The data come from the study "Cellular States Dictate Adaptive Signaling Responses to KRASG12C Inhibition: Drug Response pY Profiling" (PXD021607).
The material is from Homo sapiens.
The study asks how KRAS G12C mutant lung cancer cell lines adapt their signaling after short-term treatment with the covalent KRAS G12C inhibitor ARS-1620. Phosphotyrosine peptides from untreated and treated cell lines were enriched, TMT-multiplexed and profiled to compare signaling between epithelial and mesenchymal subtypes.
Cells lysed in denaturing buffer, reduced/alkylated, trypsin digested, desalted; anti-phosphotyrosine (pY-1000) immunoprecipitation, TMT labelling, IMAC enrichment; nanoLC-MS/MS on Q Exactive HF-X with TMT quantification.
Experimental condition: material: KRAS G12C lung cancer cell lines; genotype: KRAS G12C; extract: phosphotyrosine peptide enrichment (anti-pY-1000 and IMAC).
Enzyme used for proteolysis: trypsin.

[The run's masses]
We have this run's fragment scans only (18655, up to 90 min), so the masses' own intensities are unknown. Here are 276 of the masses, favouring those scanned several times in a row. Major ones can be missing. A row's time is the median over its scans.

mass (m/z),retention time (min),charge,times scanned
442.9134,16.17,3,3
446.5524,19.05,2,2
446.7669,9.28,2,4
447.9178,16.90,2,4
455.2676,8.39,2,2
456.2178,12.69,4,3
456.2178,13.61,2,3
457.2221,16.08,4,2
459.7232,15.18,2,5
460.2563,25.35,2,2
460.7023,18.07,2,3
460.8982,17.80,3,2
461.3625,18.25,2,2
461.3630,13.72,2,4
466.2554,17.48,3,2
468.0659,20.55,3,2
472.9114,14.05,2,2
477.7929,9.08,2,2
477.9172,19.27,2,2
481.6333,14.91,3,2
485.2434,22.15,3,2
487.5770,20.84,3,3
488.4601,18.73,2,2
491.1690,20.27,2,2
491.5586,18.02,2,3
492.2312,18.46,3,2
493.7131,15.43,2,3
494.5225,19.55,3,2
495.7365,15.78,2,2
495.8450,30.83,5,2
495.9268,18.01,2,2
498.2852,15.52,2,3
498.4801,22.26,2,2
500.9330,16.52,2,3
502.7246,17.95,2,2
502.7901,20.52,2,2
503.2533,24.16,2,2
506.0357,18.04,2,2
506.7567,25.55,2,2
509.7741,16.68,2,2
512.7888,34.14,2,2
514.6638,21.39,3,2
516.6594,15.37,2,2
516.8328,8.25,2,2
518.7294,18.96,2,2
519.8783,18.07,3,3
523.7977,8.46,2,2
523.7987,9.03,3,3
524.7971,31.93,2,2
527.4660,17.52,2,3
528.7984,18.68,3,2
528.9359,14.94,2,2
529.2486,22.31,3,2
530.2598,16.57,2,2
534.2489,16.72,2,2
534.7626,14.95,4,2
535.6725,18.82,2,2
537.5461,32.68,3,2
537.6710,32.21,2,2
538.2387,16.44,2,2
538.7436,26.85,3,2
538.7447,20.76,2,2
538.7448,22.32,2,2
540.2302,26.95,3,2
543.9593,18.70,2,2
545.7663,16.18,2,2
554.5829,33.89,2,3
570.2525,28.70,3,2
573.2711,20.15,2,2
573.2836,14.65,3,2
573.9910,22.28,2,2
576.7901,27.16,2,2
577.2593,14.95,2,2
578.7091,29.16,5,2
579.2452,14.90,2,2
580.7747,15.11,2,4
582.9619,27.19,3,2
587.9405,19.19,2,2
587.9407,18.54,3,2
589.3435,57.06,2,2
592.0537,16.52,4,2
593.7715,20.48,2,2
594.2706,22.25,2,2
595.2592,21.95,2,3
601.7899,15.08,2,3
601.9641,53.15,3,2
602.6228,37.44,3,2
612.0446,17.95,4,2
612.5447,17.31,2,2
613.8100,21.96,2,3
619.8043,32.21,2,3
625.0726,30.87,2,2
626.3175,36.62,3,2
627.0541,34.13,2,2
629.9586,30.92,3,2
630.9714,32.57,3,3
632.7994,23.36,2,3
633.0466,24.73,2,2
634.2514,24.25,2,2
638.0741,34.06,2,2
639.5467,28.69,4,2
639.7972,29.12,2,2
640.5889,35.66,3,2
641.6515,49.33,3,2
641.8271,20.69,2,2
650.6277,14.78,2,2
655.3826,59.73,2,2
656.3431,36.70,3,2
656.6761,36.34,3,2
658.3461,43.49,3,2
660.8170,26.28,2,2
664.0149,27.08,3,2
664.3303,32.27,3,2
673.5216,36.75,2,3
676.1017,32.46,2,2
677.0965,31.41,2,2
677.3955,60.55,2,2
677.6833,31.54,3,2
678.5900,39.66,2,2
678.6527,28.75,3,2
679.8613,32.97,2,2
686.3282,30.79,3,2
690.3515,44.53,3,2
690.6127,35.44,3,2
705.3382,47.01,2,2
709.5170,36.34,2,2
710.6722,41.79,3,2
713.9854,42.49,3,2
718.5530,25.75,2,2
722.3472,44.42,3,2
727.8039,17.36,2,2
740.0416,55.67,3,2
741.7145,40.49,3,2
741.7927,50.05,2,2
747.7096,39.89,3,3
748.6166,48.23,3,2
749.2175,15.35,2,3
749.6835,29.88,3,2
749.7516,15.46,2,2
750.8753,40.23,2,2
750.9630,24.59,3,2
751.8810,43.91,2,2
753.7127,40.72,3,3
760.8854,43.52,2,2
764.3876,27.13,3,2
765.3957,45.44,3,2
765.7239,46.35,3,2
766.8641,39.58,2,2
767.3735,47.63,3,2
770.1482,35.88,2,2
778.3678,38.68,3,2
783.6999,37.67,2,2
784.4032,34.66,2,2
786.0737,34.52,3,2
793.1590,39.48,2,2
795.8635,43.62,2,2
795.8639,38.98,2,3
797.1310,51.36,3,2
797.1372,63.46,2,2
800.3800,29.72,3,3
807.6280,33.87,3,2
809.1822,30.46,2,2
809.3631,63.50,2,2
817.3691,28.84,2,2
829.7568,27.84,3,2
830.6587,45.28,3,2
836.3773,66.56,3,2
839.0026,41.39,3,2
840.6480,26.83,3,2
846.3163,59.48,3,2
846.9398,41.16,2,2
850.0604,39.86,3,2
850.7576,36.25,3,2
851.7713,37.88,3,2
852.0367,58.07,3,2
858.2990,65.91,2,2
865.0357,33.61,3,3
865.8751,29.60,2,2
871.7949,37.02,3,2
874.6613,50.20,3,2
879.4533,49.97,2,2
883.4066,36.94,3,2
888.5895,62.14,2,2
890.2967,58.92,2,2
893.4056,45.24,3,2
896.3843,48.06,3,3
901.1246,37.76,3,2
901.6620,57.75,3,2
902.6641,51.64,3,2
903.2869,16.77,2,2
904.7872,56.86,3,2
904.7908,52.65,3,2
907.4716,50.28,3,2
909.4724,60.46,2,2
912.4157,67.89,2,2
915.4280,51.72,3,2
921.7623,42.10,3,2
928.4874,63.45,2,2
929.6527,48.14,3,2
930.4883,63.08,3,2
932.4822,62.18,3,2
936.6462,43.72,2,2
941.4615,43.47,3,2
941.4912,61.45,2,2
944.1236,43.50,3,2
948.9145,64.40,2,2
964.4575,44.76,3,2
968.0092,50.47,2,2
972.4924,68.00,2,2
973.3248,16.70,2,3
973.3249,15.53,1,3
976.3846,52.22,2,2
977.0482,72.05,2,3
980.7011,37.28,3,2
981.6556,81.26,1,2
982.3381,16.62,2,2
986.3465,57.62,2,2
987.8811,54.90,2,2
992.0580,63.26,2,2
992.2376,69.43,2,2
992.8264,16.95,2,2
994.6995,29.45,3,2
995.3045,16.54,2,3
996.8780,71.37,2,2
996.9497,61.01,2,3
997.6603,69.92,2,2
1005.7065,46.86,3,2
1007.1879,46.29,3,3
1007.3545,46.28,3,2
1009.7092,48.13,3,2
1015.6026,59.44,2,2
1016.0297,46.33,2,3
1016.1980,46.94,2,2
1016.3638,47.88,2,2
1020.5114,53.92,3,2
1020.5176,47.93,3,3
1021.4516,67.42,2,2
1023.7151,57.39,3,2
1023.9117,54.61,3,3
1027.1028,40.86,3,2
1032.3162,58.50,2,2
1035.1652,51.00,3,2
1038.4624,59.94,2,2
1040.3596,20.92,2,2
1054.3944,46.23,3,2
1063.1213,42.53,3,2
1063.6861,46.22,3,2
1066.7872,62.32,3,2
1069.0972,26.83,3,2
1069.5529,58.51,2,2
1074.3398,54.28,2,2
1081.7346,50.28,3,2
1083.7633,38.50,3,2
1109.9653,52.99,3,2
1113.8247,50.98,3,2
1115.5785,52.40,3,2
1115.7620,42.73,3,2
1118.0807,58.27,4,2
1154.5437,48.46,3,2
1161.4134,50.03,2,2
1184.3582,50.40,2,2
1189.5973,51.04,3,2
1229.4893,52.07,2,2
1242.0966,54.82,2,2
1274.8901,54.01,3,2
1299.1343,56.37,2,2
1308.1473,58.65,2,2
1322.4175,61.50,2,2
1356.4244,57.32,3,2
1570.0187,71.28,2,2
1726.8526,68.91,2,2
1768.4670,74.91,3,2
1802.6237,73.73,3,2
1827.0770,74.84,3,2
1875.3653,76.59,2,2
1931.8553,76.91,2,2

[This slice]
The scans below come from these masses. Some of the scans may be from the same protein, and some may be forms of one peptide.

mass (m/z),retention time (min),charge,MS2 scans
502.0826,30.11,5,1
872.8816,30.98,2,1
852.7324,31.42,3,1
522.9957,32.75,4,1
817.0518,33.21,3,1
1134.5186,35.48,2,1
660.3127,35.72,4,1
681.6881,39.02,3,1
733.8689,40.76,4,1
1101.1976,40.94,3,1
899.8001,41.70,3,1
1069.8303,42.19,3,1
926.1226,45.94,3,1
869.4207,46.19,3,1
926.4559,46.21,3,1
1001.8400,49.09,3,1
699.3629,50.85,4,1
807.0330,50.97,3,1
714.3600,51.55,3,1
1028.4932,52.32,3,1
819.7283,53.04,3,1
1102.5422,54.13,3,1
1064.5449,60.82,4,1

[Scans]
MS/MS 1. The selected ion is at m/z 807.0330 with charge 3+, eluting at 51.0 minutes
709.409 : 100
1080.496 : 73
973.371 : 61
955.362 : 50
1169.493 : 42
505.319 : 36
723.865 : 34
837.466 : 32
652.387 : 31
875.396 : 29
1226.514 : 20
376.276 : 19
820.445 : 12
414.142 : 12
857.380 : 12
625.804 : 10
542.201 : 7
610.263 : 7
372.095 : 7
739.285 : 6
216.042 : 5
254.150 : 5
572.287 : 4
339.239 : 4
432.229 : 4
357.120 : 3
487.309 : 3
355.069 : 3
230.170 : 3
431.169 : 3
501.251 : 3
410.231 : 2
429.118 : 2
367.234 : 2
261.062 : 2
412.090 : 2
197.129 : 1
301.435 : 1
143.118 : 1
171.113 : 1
Potential peptides:
* [TMT6plex]-SDS[Phospho]ASSEPVGIY[Phospho]QGFEK[TMT6plex] (90%)
* [TMT6plex]-SDSAS[Phospho]SEPVGIY[Phospho]QGFEK[TMT6plex] (10%)
Localization is not certain.
Peak identities, assuming the first:
376.276 → y(1)
505.319 → y(2)
652.387 → y(3)
709.409 → y(4)
837.466 → y(5)
1080.496 → y(6)
625.804 → y(8)^2
723.865 → y(10)^2
432.229 → b(2)
973.371 → b(7)
1169.493 → b(9)
1226.514 → b(10)
487.309 → y(2)-18
820.445 → y(5)-17
410.231 → y(5)-18^2
501.251 → b(3)-98
572.287 → b(4)-98
739.285 → b(5)-18
875.396 → b(7)-98
955.362 → b(7)-18
143.118 → internal GI-28
171.113 → internal GI
197.129 → internal PV
254.150 → internal PVG
357.120 → internal IY[Phospho]
367.234 → internal PVGI
372.095 → internal Y[Phospho]Q
414.142 → internal GIY[Phospho]
429.118 → internal Y[Phospho]QG
542.201 → internal GIY[Phospho]Q
610.263 → internal PVGIY[Phospho]
216.042 → imm Y(ph)
230.170 → whole tag

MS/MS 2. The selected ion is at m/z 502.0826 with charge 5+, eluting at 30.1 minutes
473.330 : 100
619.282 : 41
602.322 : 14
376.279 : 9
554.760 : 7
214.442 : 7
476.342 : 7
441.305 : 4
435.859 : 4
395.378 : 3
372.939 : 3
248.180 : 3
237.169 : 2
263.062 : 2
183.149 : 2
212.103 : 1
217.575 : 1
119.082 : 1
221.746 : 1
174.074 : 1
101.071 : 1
Potential peptides:
* [TMT6plex]-HIDRNY[Phospho]EPLK[TMT6plex]TQPK[TMT6plex] (90%)
Peak identities:
376.279 → y(1)
473.330 → y(2)
237.169 → y(2)^2
554.760 → b(6)^2
619.282 → b(7)^2
602.322 → b(10)^3
101.071 → imm Q

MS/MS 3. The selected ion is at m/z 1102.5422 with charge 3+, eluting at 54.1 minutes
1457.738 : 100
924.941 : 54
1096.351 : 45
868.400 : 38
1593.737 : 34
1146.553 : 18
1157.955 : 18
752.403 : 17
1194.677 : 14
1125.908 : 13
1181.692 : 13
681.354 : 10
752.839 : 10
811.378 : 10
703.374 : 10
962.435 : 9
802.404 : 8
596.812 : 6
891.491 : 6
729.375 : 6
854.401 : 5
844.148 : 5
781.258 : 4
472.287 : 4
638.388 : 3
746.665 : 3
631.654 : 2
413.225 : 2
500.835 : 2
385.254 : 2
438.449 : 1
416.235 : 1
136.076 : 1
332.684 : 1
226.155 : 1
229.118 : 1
Potential peptides:
* [TMT6plex]-ADHQPLTEASY[Phospho]VNLPTIALC[Carbamidomethyl]NTDSPLR (85%)
Peak identities:
385.254 → y(3)
472.287 → y(4)
802.404 → y(7)
962.435 → y(8)
1146.553 → y(10)
1457.738 → y(13)
729.375 → y(13)^2
416.235 → b(2)
681.354 → b(4)
891.491 → b(6)
596.812 → b(9)^2
811.378 → b(12)^2
868.400 → b(13)^2
924.941 → b(14)^2
752.839 → b(11)-18^2
136.076 → imm Y

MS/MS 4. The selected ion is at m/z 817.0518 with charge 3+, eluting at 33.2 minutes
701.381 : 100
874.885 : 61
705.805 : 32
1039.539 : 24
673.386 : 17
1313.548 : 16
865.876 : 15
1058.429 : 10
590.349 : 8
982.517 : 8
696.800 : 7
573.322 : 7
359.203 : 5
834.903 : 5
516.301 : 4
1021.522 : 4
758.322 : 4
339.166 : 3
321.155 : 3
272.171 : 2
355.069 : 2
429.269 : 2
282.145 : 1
Potential peptides:
* [TMT6plex]-AGASGQPPSGPPGTGNEY[Phospho]GVSPR (99%)
Peak identities:
272.171 → y(2)
359.203 → y(3)
758.322 → y(6)
1058.429 → y(9)
1313.548 → y(12)
705.805 → y(13)^2
874.885 → y(17)^2
429.269 → b(3)
516.301 → b(4)
573.322 → b(5)
701.381 → b(6)
982.517 → b(9)
1039.539 → b(10)
696.800 → y(13)-18^2
865.876 → y(17)-18^2
1021.522 → b(10)-18
673.386 → a(6)
282.145 → internal PPS
339.166 → internal PPSG

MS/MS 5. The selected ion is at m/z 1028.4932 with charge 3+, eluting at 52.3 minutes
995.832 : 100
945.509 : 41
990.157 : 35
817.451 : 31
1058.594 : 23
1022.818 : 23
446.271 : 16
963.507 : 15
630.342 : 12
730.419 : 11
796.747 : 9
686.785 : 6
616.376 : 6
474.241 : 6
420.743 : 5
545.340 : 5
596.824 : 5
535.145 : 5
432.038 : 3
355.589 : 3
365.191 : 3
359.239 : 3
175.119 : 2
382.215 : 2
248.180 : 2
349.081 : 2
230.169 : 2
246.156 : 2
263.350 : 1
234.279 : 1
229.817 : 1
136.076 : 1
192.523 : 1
Potential peptides:
* [TMT6plex]-EDRPISFY[Phospho]QLGS[Phospho]NQLQSNAVSLAR selected as M+1 (55%)
* [TMT6plex]-EDRPIS[Phospho]FY[Phospho]QLGSNQLQSNAVSLAR selected as M+1 (35%)
* [TMT6plex]-EDRPIS[Phospho]FYQLGS[Phospho]NQLQSNAVSLAR selected as M+1 (5%)
Localization is not certain.
Peak identities, assuming the first:
175.119 → y(1)
246.156 → y(2)
359.239 → y(3)
446.271 → y(4)
545.340 → y(5)
616.376 → y(6)
730.419 → y(7)
817.451 → y(8)
945.509 → y(9)
1058.594 → y(10)
474.241 → b(2)
630.342 → b(3)
420.743 → b(5)^2
136.076 → imm Y
230.169 → whole tag

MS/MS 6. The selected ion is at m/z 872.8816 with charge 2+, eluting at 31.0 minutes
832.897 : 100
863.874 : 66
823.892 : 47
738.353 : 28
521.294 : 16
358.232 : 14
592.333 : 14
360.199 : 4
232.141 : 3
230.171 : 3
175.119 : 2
Potential peptides:
* [TMT6plex]-QYAGY[Phospho]DYSQQGR (95%)
Peak identities:
175.119 → y(1)
232.141 → y(2)
360.199 → y(3)
738.353 → y(6)
358.232 → b(1)
521.294 → b(2)
592.333 → b(3)
823.892 → p-98^2
863.874 → p-18^2
230.171 → whole tag

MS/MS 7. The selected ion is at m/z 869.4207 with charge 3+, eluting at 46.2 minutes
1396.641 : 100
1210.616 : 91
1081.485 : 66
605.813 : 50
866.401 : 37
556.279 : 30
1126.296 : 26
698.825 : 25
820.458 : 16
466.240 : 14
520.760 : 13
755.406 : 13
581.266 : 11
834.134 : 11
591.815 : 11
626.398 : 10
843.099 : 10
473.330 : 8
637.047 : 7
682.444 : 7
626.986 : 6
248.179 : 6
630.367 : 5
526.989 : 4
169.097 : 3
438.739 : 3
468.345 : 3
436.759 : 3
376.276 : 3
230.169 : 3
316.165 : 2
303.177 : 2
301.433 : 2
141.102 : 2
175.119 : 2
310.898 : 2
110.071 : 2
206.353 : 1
Potential peptides:
* [TMT6plex]-QRPY[Phospho]SVAVPAFSQGLDDYGAR (90%)
Peak identities:
175.119 → y(1)
303.177 → y(3)
466.240 → y(4)
581.266 → y(5)
866.401 → y(8)
1081.485 → y(10)
1396.641 → y(13)
698.825 → y(13)^2
520.760 → b(6)^2
556.279 → b(7)^2
1210.616 → b(8)
605.813 → b(8)^2
141.102 → internal PA-28
169.097 → internal PA
316.165 → internal PAF
230.169 → whole tag

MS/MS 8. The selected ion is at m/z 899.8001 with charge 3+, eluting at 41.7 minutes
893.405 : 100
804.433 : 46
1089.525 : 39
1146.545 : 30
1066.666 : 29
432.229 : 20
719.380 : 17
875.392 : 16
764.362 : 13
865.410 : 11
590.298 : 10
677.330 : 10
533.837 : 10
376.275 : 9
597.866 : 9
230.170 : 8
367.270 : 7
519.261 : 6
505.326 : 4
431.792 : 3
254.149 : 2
Potential peptides:
* [TMT6plex]-SDSASSEPVGIY[Phospho]QGFEK[TMT6plex]K[TMT6plex] selected as M+1 (99%)
Peak identities:
376.275 → y(1)
367.270 → y(2)^2
431.792 → y(3)^2
505.326 → y(4)^2
1066.666 → y(5)
533.837 → y(5)^2
597.866 → y(6)^2
719.380 → y(7)^2
804.433 → y(9)^2
432.229 → b(2)
519.261 → b(3)
590.298 → b(4)
677.330 → b(5)
764.362 → b(6)
893.405 → b(7)
1089.525 → b(9)
1146.545 → b(10)
875.392 → b(7)-18
865.410 → a(7)
254.149 → internal PVG
230.170 → whole tag

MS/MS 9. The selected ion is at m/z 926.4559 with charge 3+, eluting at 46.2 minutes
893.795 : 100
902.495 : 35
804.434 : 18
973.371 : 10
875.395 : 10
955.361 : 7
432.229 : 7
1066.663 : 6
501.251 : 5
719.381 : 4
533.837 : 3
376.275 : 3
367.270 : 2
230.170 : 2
Potential peptides:
* [TMT6plex]-SDS[Phospho]ASSEPVGIY[Phospho]QGFEK[TMT6plex]K[TMT6plex] selected as M+1 (70%)
* [TMT6plex]-SDSAS[Phospho]SEPVGIY[Phospho]QGFEK[TMT6plex]K[TMT6plex] selected as M+1 (15%)
Localization is not certain.
Peak identities, assuming the first:
376.275 → y(1)
367.270 → y(2)^2
1066.663 → y(5)
533.837 → y(5)^2
719.381 → y(7)^2
804.434 → y(9)^2
902.495 → y(11)^2
432.229 → b(2)
973.371 → b(7)
501.251 → b(3)-98
875.395 → b(7)-98
955.361 → b(7)-18
230.170 → whole tag

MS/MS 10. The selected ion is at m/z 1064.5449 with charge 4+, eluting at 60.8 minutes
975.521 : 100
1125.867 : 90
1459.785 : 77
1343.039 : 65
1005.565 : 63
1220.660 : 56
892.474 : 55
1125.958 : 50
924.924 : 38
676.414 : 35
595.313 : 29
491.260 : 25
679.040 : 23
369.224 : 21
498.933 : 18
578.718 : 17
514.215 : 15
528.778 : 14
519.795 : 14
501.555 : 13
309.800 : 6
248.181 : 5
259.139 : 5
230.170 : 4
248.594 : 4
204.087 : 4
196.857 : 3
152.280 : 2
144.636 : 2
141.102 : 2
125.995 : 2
Potential peptides:
* [TMT6plex]-AFM[Oxidation]PSILQNETY[Phospho]GALLSGSPPPAQPAAPSTTSAPPLPPR (60%)
Peak identities:
369.224 → y(3)
676.414 → y(6)
1220.660 → y(12)
1459.785 → y(15)
975.521 → y(20)^2
595.313 → b(3)
892.474 → b(6)
1005.565 → b(7)
491.260 → internal PPPAQ
230.170 → whole tag

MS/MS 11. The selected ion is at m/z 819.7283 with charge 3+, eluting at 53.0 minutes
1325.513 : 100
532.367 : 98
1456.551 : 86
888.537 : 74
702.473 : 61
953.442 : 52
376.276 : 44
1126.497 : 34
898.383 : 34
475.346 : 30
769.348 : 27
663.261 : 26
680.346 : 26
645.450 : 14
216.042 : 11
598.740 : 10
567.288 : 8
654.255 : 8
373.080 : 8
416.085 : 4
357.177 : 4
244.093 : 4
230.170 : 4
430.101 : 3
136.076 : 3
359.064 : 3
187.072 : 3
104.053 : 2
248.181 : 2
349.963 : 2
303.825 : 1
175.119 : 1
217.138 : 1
Potential peptides:
* [TMT6plex]-TGYESGEY[Phospho]EMLGEGLGVK[TMT6plex] (99%)
Peak identities:
376.276 → y(1)
475.346 → y(2)
532.367 → y(3)
645.450 → y(4)
702.473 → y(5)
888.537 → y(7)
680.346 → b(4)
953.442 → b(7)
1325.513 → b(9)
1456.551 → b(10)
187.072 → internal GE
244.093 → internal GEG
357.177 → internal LGEG
373.080 → internal EY[Phospho]
430.101 → internal GEY[Phospho]
104.053 → imm M
136.076 → imm Y
216.042 → imm Y(ph)
230.170 → whole tag

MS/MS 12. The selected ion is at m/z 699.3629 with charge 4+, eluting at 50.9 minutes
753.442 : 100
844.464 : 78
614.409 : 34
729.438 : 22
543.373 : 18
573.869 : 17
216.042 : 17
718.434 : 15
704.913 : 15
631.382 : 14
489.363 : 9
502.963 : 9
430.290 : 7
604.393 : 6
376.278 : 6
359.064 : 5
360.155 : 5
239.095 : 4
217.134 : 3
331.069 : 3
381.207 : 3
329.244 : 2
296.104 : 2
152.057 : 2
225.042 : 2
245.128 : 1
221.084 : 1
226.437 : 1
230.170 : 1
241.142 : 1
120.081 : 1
Potential peptides:
* [TMT6plex]-VTIADDY[Phospho]SDPFDAK[TMT6plex]NDLK[TMT6plex] (65%)
* [TMT6plex]-VTIADDYS[Phospho]DPFDAK[TMT6plex]NDLK[TMT6plex] (30%)
Localization is not certain.
Peak identities, assuming the first:
376.278 → y(1)
489.363 → y(2)
604.393 → y(3)
718.434 → y(4)
573.869 → y(6)^2
631.382 → y(7)^2
704.913 → y(8)^2
753.442 → y(9)^2
329.244 → b(1)
430.290 → b(2)
543.373 → b(3)
614.409 → b(4)
729.438 → b(5)
844.464 → b(6)
217.134 → internal PF-28
245.128 → internal PF
331.069 → internal Y[Phospho]S
359.064 → internal DY[Phospho]
360.155 → internal DPF
120.081 → imm F
216.042 → imm Y(ph)
230.170 → whole tag

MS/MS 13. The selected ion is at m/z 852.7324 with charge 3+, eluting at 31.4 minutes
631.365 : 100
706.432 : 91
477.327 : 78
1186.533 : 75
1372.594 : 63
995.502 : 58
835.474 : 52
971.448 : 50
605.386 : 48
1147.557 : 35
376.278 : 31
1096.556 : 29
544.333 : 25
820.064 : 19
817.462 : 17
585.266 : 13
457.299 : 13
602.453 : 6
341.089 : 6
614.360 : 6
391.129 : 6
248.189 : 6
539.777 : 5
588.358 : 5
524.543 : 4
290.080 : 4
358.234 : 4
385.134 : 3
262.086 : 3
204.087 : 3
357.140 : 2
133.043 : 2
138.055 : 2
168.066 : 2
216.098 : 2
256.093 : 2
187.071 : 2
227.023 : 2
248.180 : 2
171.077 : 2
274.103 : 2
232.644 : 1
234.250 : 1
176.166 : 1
Potential peptides:
* [TMT6plex]-QVSSPY[Phospho]SQGESTC[Carbamidomethyl]ETQTK[TMT6plex] selected as M+1 (98%)
Peak identities:
376.278 → y(1)
477.327 → y(2)
605.386 → y(3)
706.432 → y(4)
835.474 → y(5)
995.502 → y(6)
1096.556 → y(7)
358.234 → b(1)
457.299 → b(2)
544.333 → b(3)
631.365 → b(4)
971.448 → b(6)
1186.533 → b(8)
1372.594 → b(10)
588.358 → y(3)-17
817.462 → y(5)-18
539.777 → y(7)-18^2
187.071 → internal GE
216.098 → internal SQ
256.093 → internal GES-18
262.086 → internal TC[Carbamidomethyl]
274.103 → internal GES
290.080 → internal C[Carbamidomethyl]E
341.089 → internal PY[Phospho]
391.129 → internal TC[Carbamidomethyl]E
133.043 → imm C(cam)

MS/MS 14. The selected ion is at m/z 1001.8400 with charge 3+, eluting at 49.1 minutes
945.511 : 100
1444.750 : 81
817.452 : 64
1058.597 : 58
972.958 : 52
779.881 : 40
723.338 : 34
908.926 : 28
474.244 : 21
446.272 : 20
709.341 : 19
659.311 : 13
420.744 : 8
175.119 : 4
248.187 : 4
Potential peptides:
* [TMT6plex]-EDRPISFY[Phospho]QLGSNQLQSNAVSLAR selected as M+1 (85%)
Peak identities:
175.119 → y(1)
446.272 → y(4)
817.452 → y(8)
945.511 → y(9)
1058.597 → y(10)
1444.750 → y(14)
474.244 → b(2)
420.744 → b(5)^2
659.311 → b(8)^2
723.338 → b(9)^2
779.881 → b(10)^2
908.926 → b(13)^2
972.958 → b(14)^2

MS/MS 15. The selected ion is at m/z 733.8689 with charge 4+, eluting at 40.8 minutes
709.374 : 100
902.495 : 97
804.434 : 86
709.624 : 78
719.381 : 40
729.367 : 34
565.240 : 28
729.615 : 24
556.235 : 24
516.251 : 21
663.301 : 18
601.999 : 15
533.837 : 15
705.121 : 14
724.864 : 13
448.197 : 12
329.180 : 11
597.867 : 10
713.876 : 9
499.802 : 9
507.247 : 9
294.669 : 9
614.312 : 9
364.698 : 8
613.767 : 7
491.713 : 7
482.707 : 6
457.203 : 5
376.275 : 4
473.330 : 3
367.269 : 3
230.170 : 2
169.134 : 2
Potential peptides:
* [TMT6plex]-RSDS[Phospho]ASSEPVGIY[Phospho]QGFEK[TMT6plex]K[TMT6plex] (85%)
* [TMT6plex]-RS[Phospho]DSASSEPVGIY[Phospho]QGFEK[TMT6plex]K[TMT6plex] (10%)
Localization is not certain.
Peak identities, assuming the first:
376.275 → y(1)
367.269 → y(2)^2
533.837 → y(5)^2
597.867 → y(6)^2
719.381 → y(7)^2
804.434 → y(9)^2
902.495 → y(11)^2
601.999 → y(11)^3
294.669 → b(3)^2
457.203 → b(6)^2
565.240 → b(8)^2
613.767 → b(9)^2
663.301 → b(10)^2
329.180 → b(4)-98^2
364.698 → b(5)-98^2
448.197 → b(6)-18^2
491.713 → b(7)-18^2
516.251 → b(8)-98^2
556.235 → b(8)-18^2
614.312 → b(10)-98^2
709.374 → p-98^4
729.367 → p-18^4
729.615 → p-17^4
230.170 → whole tag
709.624 → p-98^4 iso1

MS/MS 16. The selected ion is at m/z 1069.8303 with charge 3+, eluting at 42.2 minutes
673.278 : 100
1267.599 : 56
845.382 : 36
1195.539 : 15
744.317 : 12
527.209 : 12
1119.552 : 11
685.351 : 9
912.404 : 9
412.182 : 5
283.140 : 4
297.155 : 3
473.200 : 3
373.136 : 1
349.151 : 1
Potential peptides:
* [TMT6plex]-Y[Phospho]VLC[Carbamidomethyl]PSTTPSPAQPADRGSPAAPGQEDGA selected as M+1 (60%)
Peak identities:
673.278 → y(7)
744.317 → y(8)
912.404 → y(10)
473.200 → b(1)
685.351 → b(3)
845.382 → b(4)
1267.599 → b(22)^2
373.136 → y(4)-18
1195.539 → y(13)-17
283.140 → internal PGQ
297.155 → internal PAQ
412.182 → internal QPAD
527.209 → internal PGQED

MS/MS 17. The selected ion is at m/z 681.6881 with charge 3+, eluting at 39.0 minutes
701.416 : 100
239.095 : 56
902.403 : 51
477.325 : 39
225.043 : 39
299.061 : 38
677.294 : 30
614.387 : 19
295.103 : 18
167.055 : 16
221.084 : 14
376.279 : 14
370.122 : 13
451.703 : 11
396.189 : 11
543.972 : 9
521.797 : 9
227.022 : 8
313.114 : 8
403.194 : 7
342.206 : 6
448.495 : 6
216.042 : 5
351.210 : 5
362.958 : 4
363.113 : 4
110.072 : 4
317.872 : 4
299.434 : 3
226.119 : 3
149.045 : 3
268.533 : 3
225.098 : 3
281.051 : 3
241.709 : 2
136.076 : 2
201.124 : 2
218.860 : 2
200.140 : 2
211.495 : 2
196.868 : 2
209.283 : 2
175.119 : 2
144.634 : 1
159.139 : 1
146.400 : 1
Potential peptides:
* [TMT6plex]-FY[Phospho]GPQVNNISHTK[TMT6plex] (99%)
Peak identities:
376.279 → y(1)
477.325 → y(2)
614.387 → y(3)
701.416 → y(4)
351.210 → y(4)^2
521.797 → y(7)^2
677.294 → b(3)
902.403 → b(5)
342.206 → y(4)-18^2
201.124 → internal IS
225.098 → internal SH
226.119 → internal PQ
110.072 → imm H
136.076 → imm Y
216.042 → imm Y(ph)

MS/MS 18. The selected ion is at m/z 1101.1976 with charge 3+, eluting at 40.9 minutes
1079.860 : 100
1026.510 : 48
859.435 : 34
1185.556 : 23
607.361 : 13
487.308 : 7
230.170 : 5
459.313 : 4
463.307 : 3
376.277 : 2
Potential peptides:
* [TMT6plex]-TGVAGEDM[Oxidation]QDNSGTY[Phospho]GK[TMT6plex]IWEGSSK[TMT6plex] selected as M+1 (70%)
* [TMT6plex]-TGVAGEDM[Oxidation]QDNS[Phospho]GTYGK[TMT6plex]IWEGSSK[TMT6plex] selected as M+1 (10%)
* [TMT6plex]-TGVAGEDM[Oxidation]QDNSGT[Phospho]YGK[TMT6plex]IWEGSSK[TMT6plex] selected as M+1 (5%)
Localization is not certain.
Peak identities, assuming the first:
376.277 → y(1)
463.307 → y(2)
607.361 → y(4)
1026.510 → y(14)^2
487.308 → b(3)
859.435 → b(7)
1185.556 → b(10)-64
459.313 → a(3)
230.170 → whole tag

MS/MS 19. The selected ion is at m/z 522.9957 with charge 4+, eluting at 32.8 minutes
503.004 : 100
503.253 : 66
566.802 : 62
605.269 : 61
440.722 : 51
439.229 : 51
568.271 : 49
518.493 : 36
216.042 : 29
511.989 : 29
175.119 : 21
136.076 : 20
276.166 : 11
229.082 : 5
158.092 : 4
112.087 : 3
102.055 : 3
Potential peptides:
* [TMT6plex]-SREYDRLY[Phospho]EEYTR (80%)
* [TMT6plex]-SREY[Phospho]DRLYEEYTR (5%)
Localization is not certain.
Peak identities, assuming the first:
175.119 → y(1)
276.166 → y(2)
439.229 → y(3)
568.271 → y(4)
605.269 → y(8)^2
440.722 → b(5)^2
158.092 → y(1)-17
566.802 → b(7)-17^2
518.493 → p-18^4
102.055 → imm E
112.087 → imm R-17
136.076 → imm Y
216.042 → imm Y(ph)

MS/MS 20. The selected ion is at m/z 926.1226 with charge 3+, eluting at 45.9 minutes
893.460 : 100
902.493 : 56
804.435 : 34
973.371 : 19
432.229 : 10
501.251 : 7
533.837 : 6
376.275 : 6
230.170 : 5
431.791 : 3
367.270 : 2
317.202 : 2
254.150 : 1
Against scan 15, this peptide measures about 156.10 Da lighter. The peaks in common include scan 15's y(1), y(2)^2, y(5)^2, y(9)^2 and y(11)^2.
Potential peptides:
* [TMT6plex]-SDS[Phospho]ASSEPVGIY[Phospho]QGFEK[TMT6plex]K[TMT6plex] (75%)
* [TMT6plex]-SDSAS[Phospho]SEPVGIY[Phospho]QGFEK[TMT6plex]K[TMT6plex] (15%)
* [TMT6plex]-SDSASS[Phospho]EPVGIY[Phospho]QGFEK[TMT6plex]K[TMT6plex] (5%)
Localization is not certain.
Peak identities, assuming the first:
376.275 → y(1)
367.270 → y(2)^2
431.791 → y(3)^2
533.837 → y(5)^2
804.435 → y(9)^2
902.493 → y(11)^2
317.202 → b(1)
432.229 → b(2)
973.371 → b(7)
501.251 → b(3)-98
893.460 → p-98^3
254.150 → internal PVG
230.170 → whole tag

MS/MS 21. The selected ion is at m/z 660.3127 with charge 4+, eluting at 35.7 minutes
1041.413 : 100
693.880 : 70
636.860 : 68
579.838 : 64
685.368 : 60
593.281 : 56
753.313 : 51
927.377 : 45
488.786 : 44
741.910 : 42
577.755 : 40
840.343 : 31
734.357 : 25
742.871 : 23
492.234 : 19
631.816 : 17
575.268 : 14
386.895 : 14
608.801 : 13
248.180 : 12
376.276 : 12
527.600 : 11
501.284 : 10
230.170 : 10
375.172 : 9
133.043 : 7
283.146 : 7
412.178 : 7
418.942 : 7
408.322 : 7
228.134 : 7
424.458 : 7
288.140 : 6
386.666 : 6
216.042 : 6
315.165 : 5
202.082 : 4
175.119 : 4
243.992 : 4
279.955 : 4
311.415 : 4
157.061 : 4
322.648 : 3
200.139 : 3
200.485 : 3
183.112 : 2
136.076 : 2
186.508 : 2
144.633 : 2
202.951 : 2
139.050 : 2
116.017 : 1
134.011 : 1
Potential peptides:
* [TMT6plex]-M[Oxidation]DTC[Carbamidomethyl]SSNLNNS[Phospho]IY[Phospho]K[TMT6plex]K[TMT6plex] (99%)
Peak identities:
376.276 → y(1)
488.786 → y(3)^2
742.871 → y(7)^2
492.234 → b(2)
593.281 → b(3)
753.313 → b(4)
840.343 → b(5)
927.377 → b(6)
1041.413 → b(7)
579.838 → y(5)-98^2
636.860 → y(6)-98^2
693.880 → y(7)-98^2
734.357 → y(7)-17^2
575.268 → b(3)-18
200.139 → internal NL-28
202.082 → internal SN
228.134 → internal NL
315.165 → internal SNL
133.043 → imm C(cam)
136.076 → imm Y
216.042 → imm Y(ph)
230.170 → whole tag

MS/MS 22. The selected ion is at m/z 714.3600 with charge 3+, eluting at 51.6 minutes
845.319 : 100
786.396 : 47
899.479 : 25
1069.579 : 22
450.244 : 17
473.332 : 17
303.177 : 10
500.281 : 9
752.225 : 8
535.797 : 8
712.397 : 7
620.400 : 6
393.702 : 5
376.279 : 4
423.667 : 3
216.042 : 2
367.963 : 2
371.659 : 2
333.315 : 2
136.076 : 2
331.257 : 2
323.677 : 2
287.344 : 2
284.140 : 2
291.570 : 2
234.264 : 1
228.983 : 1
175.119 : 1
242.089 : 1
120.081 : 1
Potential peptides:
* [TMT6plex]-GQENQLVALIPY[Phospho]SDQR selected as M+1 (85%)
Peak identities:
175.119 → y(1)
303.177 → y(2)
845.319 → y(6)
786.396 → b(5)
899.479 → b(6)
1069.579 → b(8)
136.076 → imm Y
216.042 → imm Y(ph)

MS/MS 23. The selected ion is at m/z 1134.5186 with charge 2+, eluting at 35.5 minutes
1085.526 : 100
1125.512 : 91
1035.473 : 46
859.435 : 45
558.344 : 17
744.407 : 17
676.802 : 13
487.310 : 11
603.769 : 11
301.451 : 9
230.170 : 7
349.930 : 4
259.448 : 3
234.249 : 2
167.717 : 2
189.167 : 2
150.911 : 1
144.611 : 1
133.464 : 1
Potential peptides:
* [TMT6plex]-TGVAGEDMQDNSGTY[Phospho]GK[TMT6plex] (85%)
Peak identities:
1035.473 → y(7)
487.310 → b(3)
558.344 → b(4)
744.407 → b(6)
859.435 → b(7)
1085.526 → p-98^2
1125.512 → p-18^2
230.170 → whole tag

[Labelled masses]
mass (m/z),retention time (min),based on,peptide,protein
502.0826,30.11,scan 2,[TMT6plex]-HIDRNY[Phospho]EPLK[TMT6plex]TQPK[TMT6plex],EPS8
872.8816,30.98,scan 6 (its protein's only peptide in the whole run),[TMT6plex]-QYAGY[Phospho]DYSQQGR,YIPF5 (rests on one peptide)
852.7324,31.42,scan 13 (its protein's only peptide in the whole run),[TMT6plex]-QVSSPY[Phospho]SQGESTC[Carbamidomethyl]ETQTK[TMT6plex] selected as M+1,JCAD (rests on one peptide)
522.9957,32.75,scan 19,[TMT6plex]-SREYDRLY[Phospho]EEYTR (site uncertain),PIK3R1
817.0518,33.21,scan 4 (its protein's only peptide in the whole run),[TMT6plex]-AGASGQPPSGPPGTGNEY[Phospho]GVSPR,JCAD (rests on one peptide)
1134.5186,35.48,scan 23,[TMT6plex]-TGVAGEDMQDNSGTY[Phospho]GK[TMT6plex],PRKCD
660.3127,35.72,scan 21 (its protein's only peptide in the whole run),[TMT6plex]-M[Oxidation]DTC[Carbamidomethyl]SSNLNNS[Phospho]IY[Phospho]K[TMT6plex]K[TMT6plex],F2R (rests on one peptide)
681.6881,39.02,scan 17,[TMT6plex]-FY[Phospho]GPQVNNISHTK[TMT6plex],WASL
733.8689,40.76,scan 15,[TMT6plex]-RSDS[Phospho]ASSEPVGIY[Phospho]QGFEK[TMT6plex]K[TMT6plex] (site uncertain),PRKCD
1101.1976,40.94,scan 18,[TMT6plex]-TGVAGEDM[Oxidation]QDNSGTY[Phospho]GK[TMT6plex]IWEGSSK[TMT6plex] selected as M+1 (site uncertain),PRKCD
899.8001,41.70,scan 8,[TMT6plex]-SDSASSEPVGIY[Phospho]QGFEK[TMT6plex]K[TMT6plex] selected as M+1,PRKCD
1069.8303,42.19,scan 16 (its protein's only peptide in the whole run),[TMT6plex]-Y[Phospho]VLC[Carbamidomethyl]PSTTPSPAQPADRGSPAAPGQEDGA selected as M+1 (uncertain),"AXL, if the peptide is right (rests on one peptide)"
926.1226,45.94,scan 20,[TMT6plex]-SDS[Phospho]ASSEPVGIY[Phospho]QGFEK[TMT6plex]K[TMT6plex] (site uncertain),PRKCD
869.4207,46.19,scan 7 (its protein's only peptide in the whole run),[TMT6plex]-QRPY[Phospho]SVAVPAFSQGLDDYGAR,BAIAP2 (rests on one peptide)
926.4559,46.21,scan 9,[TMT6plex]-SDS[Phospho]ASSEPVGIY[Phospho]QGFEK[TMT6plex]K[TMT6plex] selected as M+1 (site uncertain),PRKCD
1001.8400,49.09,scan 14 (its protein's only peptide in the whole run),[TMT6plex]-EDRPISFY[Phospho]QLGSNQLQSNAVSLAR selected as M+1,ASAP2 (rests on one peptide)
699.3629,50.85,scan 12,[TMT6plex]-VTIADDY[Phospho]SDPFDAK[TMT6plex]NDLK[TMT6plex] (site uncertain),SHB
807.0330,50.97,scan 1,[TMT6plex]-SDS[Phospho]ASSEPVGIY[Phospho]QGFEK[TMT6plex] (site uncertain),PRKCD
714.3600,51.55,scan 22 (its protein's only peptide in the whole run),[TMT6plex]-GQENQLVALIPY[Phospho]SDQR selected as M+1,TMEM106B (rests on one peptide)
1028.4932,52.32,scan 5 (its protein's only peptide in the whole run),[TMT6plex]-EDRPISFY[Phospho]QLGS[Phospho]NQLQSNAVSLAR selected as M+1 (site uncertain),ASAP2 (rests on one peptide)
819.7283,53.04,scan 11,[TMT6plex]-TGYESGEY[Phospho]EMLGEGLGVK[TMT6plex],DCTN2
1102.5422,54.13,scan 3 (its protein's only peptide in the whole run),[TMT6plex]-ADHQPLTEASY[Phospho]VNLPTIALC[Carbamidomethyl]NTDSPLR,RPSA2 (or a close relative) (rests on one peptide)
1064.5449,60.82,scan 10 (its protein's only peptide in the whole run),[TMT6plex]-AFM[Oxidation]PSILQNETY[Phospho]GALLSGSPPPAQPAAPSTTSAPPLPPR (uncertain),"ASAP2, if the peptide is right (rests on one peptide)"

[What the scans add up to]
- Scans 1, 8, 9, 15, 18, 20 and 23: 5 peptides of Protein kinase C delta type (PRKCD, Q05655). These scans cover residues 301-343 of its 676 residues.
- Scans 4 and 13: 2 peptides of Junctional cadherin 5-associated protein (JCAD, Q9P266). These scans cover residues 380-402 and 540-557 of its 1359 residues.